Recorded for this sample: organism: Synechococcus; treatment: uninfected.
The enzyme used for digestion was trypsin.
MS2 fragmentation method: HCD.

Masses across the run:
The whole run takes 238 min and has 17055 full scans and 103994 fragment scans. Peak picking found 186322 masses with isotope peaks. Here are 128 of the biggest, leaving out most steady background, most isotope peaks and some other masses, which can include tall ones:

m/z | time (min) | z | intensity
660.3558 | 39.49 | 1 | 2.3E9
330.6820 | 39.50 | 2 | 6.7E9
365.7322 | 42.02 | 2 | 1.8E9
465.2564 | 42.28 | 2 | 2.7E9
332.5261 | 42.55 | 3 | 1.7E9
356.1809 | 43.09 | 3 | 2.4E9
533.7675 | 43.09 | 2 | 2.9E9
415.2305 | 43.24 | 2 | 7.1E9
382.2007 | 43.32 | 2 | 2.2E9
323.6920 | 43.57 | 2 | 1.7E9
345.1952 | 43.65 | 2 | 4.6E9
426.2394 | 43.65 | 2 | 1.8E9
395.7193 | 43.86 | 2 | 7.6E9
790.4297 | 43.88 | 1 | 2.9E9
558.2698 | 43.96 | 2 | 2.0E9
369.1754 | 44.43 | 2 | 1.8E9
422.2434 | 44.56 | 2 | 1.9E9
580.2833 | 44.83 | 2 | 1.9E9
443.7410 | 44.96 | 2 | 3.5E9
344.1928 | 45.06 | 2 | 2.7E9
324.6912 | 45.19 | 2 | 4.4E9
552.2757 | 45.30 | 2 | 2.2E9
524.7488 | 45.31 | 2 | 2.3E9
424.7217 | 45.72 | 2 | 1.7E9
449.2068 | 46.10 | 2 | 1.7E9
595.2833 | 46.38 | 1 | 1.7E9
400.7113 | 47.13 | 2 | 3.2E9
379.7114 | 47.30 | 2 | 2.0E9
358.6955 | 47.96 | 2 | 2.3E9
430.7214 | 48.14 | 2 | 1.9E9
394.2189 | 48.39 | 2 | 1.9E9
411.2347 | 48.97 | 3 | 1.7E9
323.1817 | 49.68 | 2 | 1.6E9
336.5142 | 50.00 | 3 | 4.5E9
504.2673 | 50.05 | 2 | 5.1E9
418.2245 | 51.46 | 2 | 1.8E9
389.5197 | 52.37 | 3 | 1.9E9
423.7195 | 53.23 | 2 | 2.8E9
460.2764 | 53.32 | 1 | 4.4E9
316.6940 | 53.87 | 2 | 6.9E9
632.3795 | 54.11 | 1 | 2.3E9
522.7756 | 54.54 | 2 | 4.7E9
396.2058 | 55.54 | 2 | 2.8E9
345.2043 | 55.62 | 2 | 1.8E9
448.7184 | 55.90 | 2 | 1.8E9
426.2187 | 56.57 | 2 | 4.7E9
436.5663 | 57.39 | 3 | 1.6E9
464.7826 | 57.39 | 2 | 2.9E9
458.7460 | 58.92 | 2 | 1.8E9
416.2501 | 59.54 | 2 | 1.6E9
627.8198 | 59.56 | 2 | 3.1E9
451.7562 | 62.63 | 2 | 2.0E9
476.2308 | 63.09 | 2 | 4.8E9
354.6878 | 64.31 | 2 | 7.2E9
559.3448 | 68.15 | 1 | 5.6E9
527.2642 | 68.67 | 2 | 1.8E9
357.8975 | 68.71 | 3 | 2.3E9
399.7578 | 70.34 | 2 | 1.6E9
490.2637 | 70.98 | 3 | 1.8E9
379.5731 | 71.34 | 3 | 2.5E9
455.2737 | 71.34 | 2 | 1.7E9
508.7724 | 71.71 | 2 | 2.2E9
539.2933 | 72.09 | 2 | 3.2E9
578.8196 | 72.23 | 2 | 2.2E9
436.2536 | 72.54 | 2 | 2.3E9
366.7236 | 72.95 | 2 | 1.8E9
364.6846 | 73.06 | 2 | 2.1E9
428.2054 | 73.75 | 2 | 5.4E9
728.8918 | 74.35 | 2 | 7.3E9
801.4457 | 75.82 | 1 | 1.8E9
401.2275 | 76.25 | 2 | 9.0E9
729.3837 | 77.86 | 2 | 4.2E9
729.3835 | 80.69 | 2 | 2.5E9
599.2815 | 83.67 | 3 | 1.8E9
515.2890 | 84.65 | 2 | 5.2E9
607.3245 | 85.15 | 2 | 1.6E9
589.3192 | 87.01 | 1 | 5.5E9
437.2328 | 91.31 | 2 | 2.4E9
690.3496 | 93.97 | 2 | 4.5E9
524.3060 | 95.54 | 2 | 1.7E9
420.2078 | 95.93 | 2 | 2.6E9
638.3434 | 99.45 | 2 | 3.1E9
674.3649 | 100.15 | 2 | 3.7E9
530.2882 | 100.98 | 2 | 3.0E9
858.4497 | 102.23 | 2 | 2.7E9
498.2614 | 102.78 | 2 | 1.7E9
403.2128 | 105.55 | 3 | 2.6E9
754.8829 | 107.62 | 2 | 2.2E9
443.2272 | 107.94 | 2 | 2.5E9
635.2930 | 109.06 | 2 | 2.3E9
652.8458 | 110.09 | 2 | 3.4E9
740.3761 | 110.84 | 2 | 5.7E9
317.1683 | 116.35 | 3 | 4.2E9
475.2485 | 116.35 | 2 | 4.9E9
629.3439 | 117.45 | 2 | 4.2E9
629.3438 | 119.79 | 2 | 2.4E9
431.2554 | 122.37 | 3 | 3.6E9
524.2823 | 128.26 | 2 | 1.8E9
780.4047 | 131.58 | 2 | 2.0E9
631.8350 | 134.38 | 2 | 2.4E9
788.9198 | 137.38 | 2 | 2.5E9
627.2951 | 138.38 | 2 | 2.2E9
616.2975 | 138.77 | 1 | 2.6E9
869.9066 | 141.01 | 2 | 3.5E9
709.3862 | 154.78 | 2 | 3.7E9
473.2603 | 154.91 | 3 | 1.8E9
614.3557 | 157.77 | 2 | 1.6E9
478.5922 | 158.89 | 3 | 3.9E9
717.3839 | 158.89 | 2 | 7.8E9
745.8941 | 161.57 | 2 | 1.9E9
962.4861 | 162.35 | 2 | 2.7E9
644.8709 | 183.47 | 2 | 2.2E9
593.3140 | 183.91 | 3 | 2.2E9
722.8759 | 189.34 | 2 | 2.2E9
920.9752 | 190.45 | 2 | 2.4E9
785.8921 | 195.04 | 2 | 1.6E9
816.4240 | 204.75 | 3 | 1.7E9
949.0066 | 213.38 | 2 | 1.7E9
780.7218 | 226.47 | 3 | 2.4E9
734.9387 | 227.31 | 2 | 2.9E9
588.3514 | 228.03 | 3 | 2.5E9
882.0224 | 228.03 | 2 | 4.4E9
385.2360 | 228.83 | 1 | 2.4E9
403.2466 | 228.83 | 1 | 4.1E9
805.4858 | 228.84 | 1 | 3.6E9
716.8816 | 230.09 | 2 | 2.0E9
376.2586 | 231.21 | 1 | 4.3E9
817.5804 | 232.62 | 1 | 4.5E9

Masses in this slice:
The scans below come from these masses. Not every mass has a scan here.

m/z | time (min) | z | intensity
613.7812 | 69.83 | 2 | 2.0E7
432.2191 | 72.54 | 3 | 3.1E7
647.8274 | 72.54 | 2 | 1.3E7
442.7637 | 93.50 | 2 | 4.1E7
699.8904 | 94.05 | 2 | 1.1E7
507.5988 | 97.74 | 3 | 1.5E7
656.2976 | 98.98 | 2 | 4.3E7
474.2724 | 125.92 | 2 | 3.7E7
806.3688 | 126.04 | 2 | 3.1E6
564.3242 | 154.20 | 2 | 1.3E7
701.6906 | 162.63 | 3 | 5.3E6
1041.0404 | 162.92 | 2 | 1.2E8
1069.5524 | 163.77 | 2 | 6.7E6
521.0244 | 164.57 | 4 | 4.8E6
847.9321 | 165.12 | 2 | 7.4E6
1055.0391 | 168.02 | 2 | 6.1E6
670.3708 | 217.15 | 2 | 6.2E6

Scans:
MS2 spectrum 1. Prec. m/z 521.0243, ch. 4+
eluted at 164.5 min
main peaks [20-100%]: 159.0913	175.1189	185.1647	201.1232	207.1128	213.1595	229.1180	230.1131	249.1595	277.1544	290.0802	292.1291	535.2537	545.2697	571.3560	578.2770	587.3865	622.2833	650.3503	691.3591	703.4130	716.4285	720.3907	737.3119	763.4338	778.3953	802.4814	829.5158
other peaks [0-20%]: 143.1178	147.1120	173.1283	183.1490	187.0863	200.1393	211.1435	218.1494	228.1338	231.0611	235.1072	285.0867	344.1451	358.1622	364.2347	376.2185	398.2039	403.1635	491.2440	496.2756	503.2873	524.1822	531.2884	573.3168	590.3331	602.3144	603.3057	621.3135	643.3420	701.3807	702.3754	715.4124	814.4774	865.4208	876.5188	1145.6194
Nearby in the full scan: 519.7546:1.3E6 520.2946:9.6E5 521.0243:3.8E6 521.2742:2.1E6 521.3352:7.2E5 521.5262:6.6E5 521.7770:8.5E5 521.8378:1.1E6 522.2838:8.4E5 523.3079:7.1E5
Peptide call: LLHPELVIDDASSLSDTQK
ID confidence: high
Lower-ranked matches: none
Fragment assignments: 147.1120 y1; 376.2185 y3; 491.2440 y4; 578.2770 y5; 691.3591 y6; 778.3953 y7; 865.4208 y8; 364.2347 b3; 590.3331 b5; 703.4130 b6; 802.4814 b7; 1145.6194 b10; 573.3168 b10^2; 643.3420 b12-18^2

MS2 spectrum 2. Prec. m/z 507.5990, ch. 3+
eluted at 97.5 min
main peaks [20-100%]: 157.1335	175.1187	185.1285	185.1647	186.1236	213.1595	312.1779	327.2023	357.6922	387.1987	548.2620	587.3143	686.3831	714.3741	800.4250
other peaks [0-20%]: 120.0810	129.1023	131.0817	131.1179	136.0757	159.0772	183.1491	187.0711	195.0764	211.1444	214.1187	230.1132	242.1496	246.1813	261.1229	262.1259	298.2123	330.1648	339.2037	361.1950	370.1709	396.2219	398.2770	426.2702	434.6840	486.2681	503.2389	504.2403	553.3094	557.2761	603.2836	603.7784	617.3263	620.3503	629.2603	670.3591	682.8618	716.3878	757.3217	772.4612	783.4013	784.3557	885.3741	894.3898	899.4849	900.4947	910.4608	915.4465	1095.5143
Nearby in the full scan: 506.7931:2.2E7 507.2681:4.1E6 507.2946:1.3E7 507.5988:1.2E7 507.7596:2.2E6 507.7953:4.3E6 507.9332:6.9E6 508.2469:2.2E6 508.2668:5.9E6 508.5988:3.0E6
Peptide call: ALLQPLQQDSDHR
ID confidence: high
Lower-ranked matches: none
Fragment assignments: 175.1187 y1; 312.1779 y2; 629.2603 y5; 757.3217 y6; 885.3741 y7; 1095.5143 y9; 548.2620 y9^2; 185.1285 b2; 298.2123 b3; 426.2702 b4; 434.6840 y7-17^2; 603.2836 y10-18^2; 603.7784 y10-17^2; 157.1335 a2; 398.2770 a4; 339.2037 internal LQP
Likely also present: LVNVTVPDR [z=2] - 213.1595 b2; 327.2023 b3; 387.1987 y3; 486.2681 y4; 587.3143 y5; 686.3831 y6; 800.4250 y7

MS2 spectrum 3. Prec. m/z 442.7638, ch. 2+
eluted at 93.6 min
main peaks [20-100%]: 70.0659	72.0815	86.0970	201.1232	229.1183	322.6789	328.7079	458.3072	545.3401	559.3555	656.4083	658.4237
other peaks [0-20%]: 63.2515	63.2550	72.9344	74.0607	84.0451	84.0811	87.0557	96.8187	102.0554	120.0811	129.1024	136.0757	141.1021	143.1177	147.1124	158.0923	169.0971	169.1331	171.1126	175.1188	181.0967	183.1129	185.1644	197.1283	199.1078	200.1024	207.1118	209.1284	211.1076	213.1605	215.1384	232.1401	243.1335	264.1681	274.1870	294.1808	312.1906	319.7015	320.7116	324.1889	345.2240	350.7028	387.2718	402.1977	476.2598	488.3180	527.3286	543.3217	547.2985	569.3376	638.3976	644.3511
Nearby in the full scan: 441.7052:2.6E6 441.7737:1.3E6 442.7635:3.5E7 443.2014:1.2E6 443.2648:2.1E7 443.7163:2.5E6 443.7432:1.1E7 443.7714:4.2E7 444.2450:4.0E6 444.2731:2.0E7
Peptide call: VEPTLLGR
ID confidence: high
Lower-ranked matches: none
Fragment assignments: 175.1188 y1; 232.1401 y2; 345.2240 y3; 458.3072 y4; 559.3555 y5; 656.4083 y6; 328.7079 y6^2; 229.1183 b2; 158.0923 y1-17; 638.3976 y6-18; 319.7015 y6-18^2; 211.1076 b2-18; 201.1232 a2; 143.1177 internal LG-28; 171.1126 internal LG; 181.0967 internal PT-18; 197.1283 internal TL-18; 199.1078 internal PT; 215.1384 internal TL; 294.1808 internal PTL-18; 312.1906 internal PTL; 70.0659 immonium P; 72.0815 immonium V; 74.0607 immonium T; 84.0451 immonium E-18; 86.0970 immonium L/I; 102.0554 immonium E

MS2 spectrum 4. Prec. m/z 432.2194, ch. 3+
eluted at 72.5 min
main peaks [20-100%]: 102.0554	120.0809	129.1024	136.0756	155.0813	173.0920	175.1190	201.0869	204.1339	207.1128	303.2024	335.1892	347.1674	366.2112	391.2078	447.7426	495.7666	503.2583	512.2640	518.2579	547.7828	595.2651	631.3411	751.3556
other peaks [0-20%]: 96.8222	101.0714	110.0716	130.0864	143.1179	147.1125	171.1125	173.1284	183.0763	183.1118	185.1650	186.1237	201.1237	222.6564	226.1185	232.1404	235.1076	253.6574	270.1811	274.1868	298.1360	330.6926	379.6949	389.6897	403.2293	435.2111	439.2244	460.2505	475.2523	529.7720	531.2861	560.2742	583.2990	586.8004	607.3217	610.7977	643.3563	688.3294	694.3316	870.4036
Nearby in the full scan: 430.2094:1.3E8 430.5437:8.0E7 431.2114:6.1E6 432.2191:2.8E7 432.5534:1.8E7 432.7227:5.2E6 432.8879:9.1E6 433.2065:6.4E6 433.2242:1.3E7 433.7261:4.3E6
Peptide call: EAAEYASEIRR
ID confidence: high
Lower-ranked matches: none
Fragment assignments: 175.1190 y1; 222.6564 y3^2; 330.6926 y5^2; 366.2112 y6^2; 447.7426 y7^2; 512.2640 y8^2; 547.7828 y9^2; 583.2990 y10^2; 201.0869 b2; 643.3563 y5-17; 503.2583 y8-18^2; 183.0763 b2-18; 102.0554 a1; 173.0920 a2; 207.1128 internal YA-28; 235.1076 internal YA; 136.0756 immonium Y

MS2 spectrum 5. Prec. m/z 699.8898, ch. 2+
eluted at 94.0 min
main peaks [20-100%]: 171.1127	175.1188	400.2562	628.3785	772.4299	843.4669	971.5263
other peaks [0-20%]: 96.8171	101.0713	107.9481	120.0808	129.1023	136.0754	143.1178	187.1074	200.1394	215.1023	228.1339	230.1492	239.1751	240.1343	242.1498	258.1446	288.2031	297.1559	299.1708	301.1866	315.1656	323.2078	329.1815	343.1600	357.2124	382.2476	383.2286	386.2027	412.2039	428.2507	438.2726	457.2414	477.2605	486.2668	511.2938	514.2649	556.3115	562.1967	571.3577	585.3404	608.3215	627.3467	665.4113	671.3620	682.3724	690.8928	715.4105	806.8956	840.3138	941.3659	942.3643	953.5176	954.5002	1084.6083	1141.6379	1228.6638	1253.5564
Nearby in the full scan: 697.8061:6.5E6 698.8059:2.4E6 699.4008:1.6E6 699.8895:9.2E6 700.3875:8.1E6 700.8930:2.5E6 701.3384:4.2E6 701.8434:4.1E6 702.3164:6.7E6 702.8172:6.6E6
Peptide call: VASGIQAGSGPSVIR
ID confidence: high
Lower-ranked matches: none
Fragment assignments: 175.1188 y1; 288.2031 y2; 571.3577 y5; 628.3785 y6; 715.4105 y7; 772.4299 y8; 843.4669 y9; 971.5263 y10; 486.2668 y10^2; 1084.6083 y11; 1141.6379 y12; 1228.6638 y13; 171.1127 b2; 258.1446 b3; 315.1656 b4; 428.2507 b5; 556.3115 b6; 627.3467 b7; 953.5176 y10-18; 954.5002 y10-17; 477.2605 y10-18^2; 240.1343 b3-18; 297.1559 b4-18; 143.1178 a2; 230.1492 a3; 400.2562 a5; 187.1074 internal SV; 242.1498 internal IQ; 299.1708 internal GIQ; 329.1815 internal ASGI; 386.2027 internal SGIQ; 101.0713 immonium Q

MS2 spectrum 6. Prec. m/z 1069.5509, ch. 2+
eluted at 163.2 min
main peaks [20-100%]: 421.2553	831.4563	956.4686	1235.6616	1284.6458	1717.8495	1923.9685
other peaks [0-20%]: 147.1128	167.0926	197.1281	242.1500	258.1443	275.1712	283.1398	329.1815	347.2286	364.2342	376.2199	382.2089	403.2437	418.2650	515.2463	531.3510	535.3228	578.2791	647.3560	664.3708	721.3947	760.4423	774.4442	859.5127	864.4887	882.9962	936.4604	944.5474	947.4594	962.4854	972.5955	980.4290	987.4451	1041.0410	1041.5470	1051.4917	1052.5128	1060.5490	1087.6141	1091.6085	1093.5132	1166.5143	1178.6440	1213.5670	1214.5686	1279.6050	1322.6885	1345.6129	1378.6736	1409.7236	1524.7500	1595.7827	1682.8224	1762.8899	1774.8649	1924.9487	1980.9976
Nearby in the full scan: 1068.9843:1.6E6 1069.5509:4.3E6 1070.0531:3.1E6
Compared with scan 1, this peptide measures about 57.02 Da heavier. Recurring here: scan 1's y1, y3 and y5. Shifted by that mass: scan 1's b3 to 421.2553, b5 to 647.3560, b6 to 760.4423, b7 to 859.5127.
Peptide call: LLH[Carbamidomethyl]PELVIDDASSLSDTQK
ID confidence: medium
Lower-ranked matches: none
Fragment assignments: 147.1128 y1; 275.1712 y2; 376.2199 y3; 578.2791 y5; 936.4604 y9; 1051.4917 y10; 1166.5143 y11; 1279.6050 y12; 1378.6736 y13; 1717.8495 y16; 956.4686 y17^2; 421.2553 b3; 647.3560 b5; 760.4423 b6; 859.5127 b7; 972.5955 b8; 1087.6141 b9; 1762.8899 b16; 258.1443 y2-17; 947.4594 y17-18^2; 403.2437 b3-18; 1060.5490 precursor-18^2

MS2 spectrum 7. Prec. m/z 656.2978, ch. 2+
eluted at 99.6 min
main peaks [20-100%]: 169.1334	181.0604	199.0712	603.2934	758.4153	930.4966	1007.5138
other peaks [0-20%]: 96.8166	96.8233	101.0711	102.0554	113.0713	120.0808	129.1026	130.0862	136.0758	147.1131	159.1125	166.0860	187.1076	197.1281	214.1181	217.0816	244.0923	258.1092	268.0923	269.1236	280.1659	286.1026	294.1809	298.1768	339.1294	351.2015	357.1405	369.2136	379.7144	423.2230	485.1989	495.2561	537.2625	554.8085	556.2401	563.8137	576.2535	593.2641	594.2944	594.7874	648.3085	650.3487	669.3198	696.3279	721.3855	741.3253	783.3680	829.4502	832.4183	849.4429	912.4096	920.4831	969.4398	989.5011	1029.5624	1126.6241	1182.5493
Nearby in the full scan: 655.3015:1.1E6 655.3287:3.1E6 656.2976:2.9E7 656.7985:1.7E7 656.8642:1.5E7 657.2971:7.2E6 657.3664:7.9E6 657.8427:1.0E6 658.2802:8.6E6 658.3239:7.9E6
Peptide call: unassigned

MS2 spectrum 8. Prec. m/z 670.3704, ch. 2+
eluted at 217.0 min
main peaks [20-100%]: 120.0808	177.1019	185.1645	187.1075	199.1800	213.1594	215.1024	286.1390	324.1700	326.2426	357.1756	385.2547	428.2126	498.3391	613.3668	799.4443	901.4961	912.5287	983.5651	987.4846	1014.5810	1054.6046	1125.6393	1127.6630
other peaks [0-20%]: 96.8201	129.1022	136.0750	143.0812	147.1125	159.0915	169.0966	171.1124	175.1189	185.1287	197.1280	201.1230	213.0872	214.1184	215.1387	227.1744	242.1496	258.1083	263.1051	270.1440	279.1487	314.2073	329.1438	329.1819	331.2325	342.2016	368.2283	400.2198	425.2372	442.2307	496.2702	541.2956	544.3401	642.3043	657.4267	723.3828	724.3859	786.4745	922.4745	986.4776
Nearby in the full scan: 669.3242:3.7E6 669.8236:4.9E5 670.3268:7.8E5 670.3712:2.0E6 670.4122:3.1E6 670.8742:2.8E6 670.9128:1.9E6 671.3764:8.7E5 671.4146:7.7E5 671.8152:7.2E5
Peptide call: DVAAALWDLPLR
ID confidence: high
Lower-ranked matches: none
Fragment assignments: 175.1189 y1; 385.2547 y3; 498.3391 y4; 613.3668 y5; 799.4443 y6; 912.5287 y7; 983.5651 y8; 1054.6046 y9; 1125.6393 y10; 215.1024 b2; 286.1390 b3; 357.1756 b4; 428.2126 b5; 541.2956 b6; 368.2283 y3-17; 187.1075 a2; 329.1819 a4; 400.2198 a5; 143.0812 internal AA; 171.1124 internal VA; 185.1287 internal AL; 214.1184 internal AAA; 242.1496 internal VAA; 159.0915 immonium W
Likely also present: LVLLDELNVALK [z=2] - 147.1125 y1; 213.1594 b2; 326.2426 b3; 331.2325 y3; 544.3401 y5; 657.4267 y6; 786.4745 y7; 901.4961 y8; 1014.5810 y9; 1127.6630 y10

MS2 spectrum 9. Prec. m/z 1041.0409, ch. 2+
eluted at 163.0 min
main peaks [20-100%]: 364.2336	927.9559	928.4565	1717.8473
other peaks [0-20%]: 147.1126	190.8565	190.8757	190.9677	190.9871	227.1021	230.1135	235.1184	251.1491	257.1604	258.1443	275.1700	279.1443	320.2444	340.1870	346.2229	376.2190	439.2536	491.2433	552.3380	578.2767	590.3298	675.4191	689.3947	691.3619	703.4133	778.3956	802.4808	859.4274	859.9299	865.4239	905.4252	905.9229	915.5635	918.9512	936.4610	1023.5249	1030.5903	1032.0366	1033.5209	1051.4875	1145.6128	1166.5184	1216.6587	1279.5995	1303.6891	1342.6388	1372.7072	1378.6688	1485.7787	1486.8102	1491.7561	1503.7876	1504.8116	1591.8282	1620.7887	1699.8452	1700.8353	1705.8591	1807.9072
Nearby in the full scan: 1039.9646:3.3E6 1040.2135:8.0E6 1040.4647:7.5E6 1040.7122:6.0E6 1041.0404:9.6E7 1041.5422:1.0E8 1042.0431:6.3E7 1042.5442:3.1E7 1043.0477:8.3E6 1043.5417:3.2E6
Same neutral mass as scan 1, at another charge, but 2 min earlier. Shared peaks include scan 1's b10, y1, y3, y4, y5, y6, y7 and y8.
Peptide call: LLHPELVIDDASSLSDTQK
ID confidence: high
Lower-ranked matches: none
Fragment assignments: 147.1126 y1; 275.1700 y2; 376.2190 y3; 491.2433 y4; 578.2767 y5; 691.3619 y6; 778.3956 y7; 865.4239 y8; 936.4610 y9; 1051.4875 y10; 1166.5184 y11; 1279.5995 y12; 1378.6688 y13; 1491.7561 y14; 1620.7887 y15; 1717.8473 y16; 859.4274 y16^2; 927.9559 y17^2; 364.2336 b3; 590.3298 b5; 703.4133 b6; 802.4808 b7; 915.5635 b8; 1030.5903 b9; 1145.6128 b10; 1216.6587 b11; 1303.6891 b12; 1705.8591 b16; 257.1604 y2-18; 258.1443 y2-17; 1699.8452 y16-18; 918.9512 y17-18^2; 346.2229 b3-18; 1372.7072 b13-18; 675.4191 a6; 1032.0366 precursor-18^2; 227.1021 internal PE; 230.1135 internal TQ; 235.1184 internal HP; 251.1491 internal LH; 340.1870 internal PEL; 439.2536 internal PELV; 552.3380 internal PELVI; 859.9299 y16^2 isotope; 928.4565 y17^2 isotope; 1700.8353 y16-18 isotope

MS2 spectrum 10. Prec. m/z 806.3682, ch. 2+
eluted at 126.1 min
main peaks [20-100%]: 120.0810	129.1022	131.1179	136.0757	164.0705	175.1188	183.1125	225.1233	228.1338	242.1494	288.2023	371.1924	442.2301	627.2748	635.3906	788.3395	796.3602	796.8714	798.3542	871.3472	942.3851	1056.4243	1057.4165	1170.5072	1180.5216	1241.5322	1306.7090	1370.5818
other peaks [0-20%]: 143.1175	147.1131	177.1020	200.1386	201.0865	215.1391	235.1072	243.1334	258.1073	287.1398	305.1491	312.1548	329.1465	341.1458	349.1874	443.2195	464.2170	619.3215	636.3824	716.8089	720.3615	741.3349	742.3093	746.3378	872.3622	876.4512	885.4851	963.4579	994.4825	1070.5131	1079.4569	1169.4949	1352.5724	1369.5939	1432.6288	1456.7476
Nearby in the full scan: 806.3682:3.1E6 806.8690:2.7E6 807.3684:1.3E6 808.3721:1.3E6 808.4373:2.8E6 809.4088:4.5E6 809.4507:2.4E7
Peptide call: LQEAINAEDYDAMK picked at isotope +1
ID confidence: fairly high
Lower-ranked matches: none
Fragment assignments: 147.1131 y1; 349.1874 y3; 464.2170 y4; 627.2748 y5; 742.3093 y6; 871.3472 y7; 942.3851 y8; 1056.4243 y9; 1169.4949 y10; 1369.5939 y12; 242.1494 b2; 371.1924 b3; 442.2301 b4; 129.1022 y1-18; 1352.5724 y12-17; 225.1233 b2-17; 796.8714 precursor-18^2; 329.1465 internal QEA; 136.0757 immonium Y; 1170.5072 y10 isotope

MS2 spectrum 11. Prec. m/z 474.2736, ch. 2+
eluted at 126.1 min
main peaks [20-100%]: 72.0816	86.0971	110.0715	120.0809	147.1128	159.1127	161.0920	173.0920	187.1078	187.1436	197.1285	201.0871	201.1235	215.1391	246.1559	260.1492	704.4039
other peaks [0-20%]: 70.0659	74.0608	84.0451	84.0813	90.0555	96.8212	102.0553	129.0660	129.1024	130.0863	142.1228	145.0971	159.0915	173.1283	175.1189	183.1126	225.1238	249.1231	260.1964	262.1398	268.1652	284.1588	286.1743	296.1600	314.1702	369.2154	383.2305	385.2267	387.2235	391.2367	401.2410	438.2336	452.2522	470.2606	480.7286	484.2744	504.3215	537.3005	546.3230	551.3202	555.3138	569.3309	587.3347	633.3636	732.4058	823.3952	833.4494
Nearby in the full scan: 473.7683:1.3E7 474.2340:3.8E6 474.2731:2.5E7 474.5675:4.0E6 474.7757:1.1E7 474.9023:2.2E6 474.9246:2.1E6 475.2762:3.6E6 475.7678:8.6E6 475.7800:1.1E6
Peptide call: SVVTTVVTAA
ID confidence: high
Lower-ranked matches: none
Fragment assignments: 90.0555 y1; 161.0920 y2; 262.1398 y3; 187.1078 b2; 286.1743 b3; 387.2235 b4; 587.3347 b6; 268.1652 b3-18; 369.2154 b4-18; 470.2606 b5-18; 569.3309 b6-18; 159.1127 a2; 401.2410 internal VVTT; 72.0816 immonium V; 74.0608 immonium T

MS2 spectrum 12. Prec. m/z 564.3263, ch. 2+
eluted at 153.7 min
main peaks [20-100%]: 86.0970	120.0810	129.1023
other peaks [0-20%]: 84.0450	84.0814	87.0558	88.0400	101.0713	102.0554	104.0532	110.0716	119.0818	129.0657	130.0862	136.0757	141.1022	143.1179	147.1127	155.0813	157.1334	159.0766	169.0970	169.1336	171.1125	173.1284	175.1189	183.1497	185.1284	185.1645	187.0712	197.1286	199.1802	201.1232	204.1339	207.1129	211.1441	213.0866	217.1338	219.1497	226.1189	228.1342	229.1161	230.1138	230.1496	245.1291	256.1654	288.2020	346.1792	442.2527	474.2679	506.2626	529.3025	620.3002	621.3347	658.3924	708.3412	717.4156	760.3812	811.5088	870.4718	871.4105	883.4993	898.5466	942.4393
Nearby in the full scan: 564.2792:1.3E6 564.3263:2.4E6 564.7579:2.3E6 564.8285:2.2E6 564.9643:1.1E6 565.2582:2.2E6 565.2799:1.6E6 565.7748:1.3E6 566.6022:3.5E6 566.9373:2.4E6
Peptide call: TQSPPFPLLK
ID confidence: fairly high
Lower-ranked matches: none
Fragment assignments: 147.1127 y1; 811.5088 y7; 898.5466 y8; 230.1138 b2; 129.1023 y1-18; 130.0862 y1-17; 213.0866 b2-17; 84.0450 immonium Q-17; 84.0814 immonium K-17; 86.0970 immonium L/I; 101.0713 immonium Q; 120.0810 immonium F

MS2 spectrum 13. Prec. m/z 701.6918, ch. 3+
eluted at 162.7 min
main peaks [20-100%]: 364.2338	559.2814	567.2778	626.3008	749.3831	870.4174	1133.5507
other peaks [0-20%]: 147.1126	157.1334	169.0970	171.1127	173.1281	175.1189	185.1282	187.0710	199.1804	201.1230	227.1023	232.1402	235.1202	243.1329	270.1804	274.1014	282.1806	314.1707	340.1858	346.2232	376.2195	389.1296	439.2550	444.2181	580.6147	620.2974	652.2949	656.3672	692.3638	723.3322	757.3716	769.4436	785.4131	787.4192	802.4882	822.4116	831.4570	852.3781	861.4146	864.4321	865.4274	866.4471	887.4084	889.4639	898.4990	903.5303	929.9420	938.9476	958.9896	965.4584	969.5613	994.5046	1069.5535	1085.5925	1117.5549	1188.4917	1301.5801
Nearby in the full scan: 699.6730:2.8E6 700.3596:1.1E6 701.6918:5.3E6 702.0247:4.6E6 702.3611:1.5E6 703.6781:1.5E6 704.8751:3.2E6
Peptide call: LLHPELVIDDASSLSDTQK and a sodium ion in place of a proton (+21.982 Da), position not fixed by the fragments
ID confidence: low
Lower-ranked matches: none
Fragment assignments: 147.1126 y1; 376.2195 y3; 865.4274 y8; 1188.4917 y11; 1301.5801 y12; 757.3716 y14^2; 870.4174 y16^2; 580.6147 y16^3; 938.9476 y17^2; 626.3008 y17^3; 364.2338 b3; 802.4882 b7; 864.4321 b16^2; 861.4146 y16-18^2; 929.9420 y17-18^2; 346.2232 b3-18; 199.1804 a2; 340.1858 internal PEL; 439.2550 internal PELV

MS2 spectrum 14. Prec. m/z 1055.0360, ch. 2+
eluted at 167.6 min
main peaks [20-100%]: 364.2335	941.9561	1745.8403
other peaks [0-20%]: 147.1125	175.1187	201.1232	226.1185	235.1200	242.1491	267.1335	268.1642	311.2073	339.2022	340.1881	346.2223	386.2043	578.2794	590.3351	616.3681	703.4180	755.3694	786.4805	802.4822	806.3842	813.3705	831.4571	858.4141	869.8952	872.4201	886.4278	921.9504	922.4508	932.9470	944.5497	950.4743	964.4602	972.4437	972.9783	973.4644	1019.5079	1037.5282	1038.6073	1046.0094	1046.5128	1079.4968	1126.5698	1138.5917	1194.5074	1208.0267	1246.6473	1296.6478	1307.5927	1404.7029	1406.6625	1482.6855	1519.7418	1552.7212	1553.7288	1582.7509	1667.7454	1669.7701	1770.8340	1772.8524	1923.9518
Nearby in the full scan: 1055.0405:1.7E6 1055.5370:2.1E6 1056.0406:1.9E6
Compared with scan 1, the neutral mass is about 27.99 Da heavier. Recurring here: that scan's b3, b5, b6, b7, y1 and y5. Moved by the same mass: scan 1's y7 to 806.3842.
Peptide call: LLHPELVIDDASS[Formyl]LSDTQK
ID confidence: medium
Lower-ranked matches: LLHPELVIDDASSLSDT[Formyl]QK, very low; LLHPELVIDDAS[Formyl]SLSDTQK, very low
The site of the modification is ambiguous.
Fragment assignments (top candidate): 147.1125 y1; 578.2794 y5; 806.3842 y7; 964.4602 y9; 1079.4968 y10; 1194.5074 y11; 1307.5927 y12; 1406.6625 y13; 1519.7418 y14; 1745.8403 y16; 941.9561 y17^2; 364.2335 b3; 590.3351 b5; 703.4180 b6; 802.4822 b7; 932.9470 y17-18^2; 346.2223 b3-18; 858.4141 b16-18^2; 972.9783 b18-18^2; 973.4644 b18-17^2; 1046.5128 precursor-17^2; 201.1232 internal LS; 235.1200 internal HP; 340.1881 internal PEL

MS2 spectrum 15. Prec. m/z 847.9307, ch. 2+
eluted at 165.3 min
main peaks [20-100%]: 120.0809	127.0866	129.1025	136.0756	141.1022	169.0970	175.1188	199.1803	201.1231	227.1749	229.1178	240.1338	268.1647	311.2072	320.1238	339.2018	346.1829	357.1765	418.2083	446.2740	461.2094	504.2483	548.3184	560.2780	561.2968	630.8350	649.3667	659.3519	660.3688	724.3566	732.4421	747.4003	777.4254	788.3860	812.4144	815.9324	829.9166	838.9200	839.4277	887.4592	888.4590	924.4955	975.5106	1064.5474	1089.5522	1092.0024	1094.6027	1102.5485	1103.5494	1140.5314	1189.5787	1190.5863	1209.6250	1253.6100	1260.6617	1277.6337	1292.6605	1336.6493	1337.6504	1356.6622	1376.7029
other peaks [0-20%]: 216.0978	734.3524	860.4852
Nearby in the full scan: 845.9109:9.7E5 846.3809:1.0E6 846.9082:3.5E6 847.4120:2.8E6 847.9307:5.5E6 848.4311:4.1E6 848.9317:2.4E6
Peptide call: APAVM[Oxidation]DGLFQTPIYR
ID confidence: high
Lower-ranked matches: none
Fragment assignments: 175.1188 y1; 548.3184 y4; 649.3667 y5; 777.4254 y6; 924.4955 y7; 1094.6027 y9; 1209.6250 y10; 1356.6622 y11; 812.4144 y14^2; 169.0970 b2; 240.1338 b3; 339.2018 b4; 1292.6605 y11-64; 141.1022 a2; 311.2072 a4; 815.9324 precursor-64^2; 838.9200 precursor-18^2; 268.1647 internal PAV; 120.0809 immonium F; 136.0756 immonium Y; 839.4277 precursor-18^2 isotope
Likely also present: DLQFSSQVEVVDGNR [z=2] - 229.1178 b2; 346.1829 y3; 357.1765 b3; 461.2094 y4; 504.2483 b4; 560.2780 y5; 788.3860 y7; 887.4592 y8; 1102.5485 y10; 1189.5787 y11; 1336.6493 y12

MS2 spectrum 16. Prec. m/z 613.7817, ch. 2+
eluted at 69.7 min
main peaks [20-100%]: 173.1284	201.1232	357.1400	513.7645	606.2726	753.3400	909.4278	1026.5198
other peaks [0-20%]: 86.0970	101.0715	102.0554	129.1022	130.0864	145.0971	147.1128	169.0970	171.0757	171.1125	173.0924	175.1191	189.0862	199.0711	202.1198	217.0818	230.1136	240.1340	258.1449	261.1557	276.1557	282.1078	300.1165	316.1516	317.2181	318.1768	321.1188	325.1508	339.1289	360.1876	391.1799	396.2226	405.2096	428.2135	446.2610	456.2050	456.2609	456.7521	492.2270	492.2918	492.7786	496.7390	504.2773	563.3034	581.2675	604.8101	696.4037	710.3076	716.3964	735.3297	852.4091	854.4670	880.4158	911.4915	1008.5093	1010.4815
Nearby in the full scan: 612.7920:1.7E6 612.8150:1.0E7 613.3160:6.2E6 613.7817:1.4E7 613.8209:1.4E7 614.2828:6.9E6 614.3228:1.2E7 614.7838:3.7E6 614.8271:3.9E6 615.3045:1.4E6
Peptide call: ESTGVFNTDEK
ID confidence: high
Lower-ranked matches: none
Fragment assignments: 147.1128 y1; 276.1557 y2; 391.1799 y3; 492.2270 y4; 606.2726 y5; 753.3400 y6; 852.4091 y7; 909.4278 y8; 1010.4815 y9; 217.0818 b2; 735.3297 b7; 129.1022 y1-18; 130.0864 y1-17; 258.1449 y2-18; 496.7390 y9-18^2; 199.0711 b2-18; 300.1165 b3-18; 357.1400 b4-18; 456.2050 b5-18; 102.0554 a1; 189.0862 a2; 405.2096 internal TGVF

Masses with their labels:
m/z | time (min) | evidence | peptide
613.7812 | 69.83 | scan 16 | ESTGVFNTDEK
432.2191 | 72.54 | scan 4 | EAAEYASEIRR
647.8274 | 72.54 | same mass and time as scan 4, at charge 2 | EAAEYASEIRR
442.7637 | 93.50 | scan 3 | VEPTLLGR
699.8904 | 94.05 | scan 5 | VASGIQAGSGPSVIR
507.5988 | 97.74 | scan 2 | ALLQPLQQDSDHR
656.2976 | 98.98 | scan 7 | not assigned
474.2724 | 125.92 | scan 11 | SVVTTVVTAA
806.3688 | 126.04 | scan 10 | LQEAINAEDYDAMK picked at isotope +1
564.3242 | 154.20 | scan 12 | TQSPPFPLLK
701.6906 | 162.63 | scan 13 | LLHPELVIDDASSLSDTQK plus a sodium ion in place of a proton (+21.982 Da), site not determined (only a guess)
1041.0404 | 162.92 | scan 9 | LLHPELVIDDASSLSDTQK
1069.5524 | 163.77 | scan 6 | LLH[Carbamidomethyl]PELVIDDASSLSDTQK (uncertain)
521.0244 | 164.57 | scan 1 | LLHPELVIDDASSLSDTQK
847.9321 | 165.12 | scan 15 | APAVM[Oxidation]DGLFQTPIYR
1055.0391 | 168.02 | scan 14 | LLHPELVIDDASS[Formyl]LSDTQK (site uncertain)
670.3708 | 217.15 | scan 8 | DVAAALWDLPLR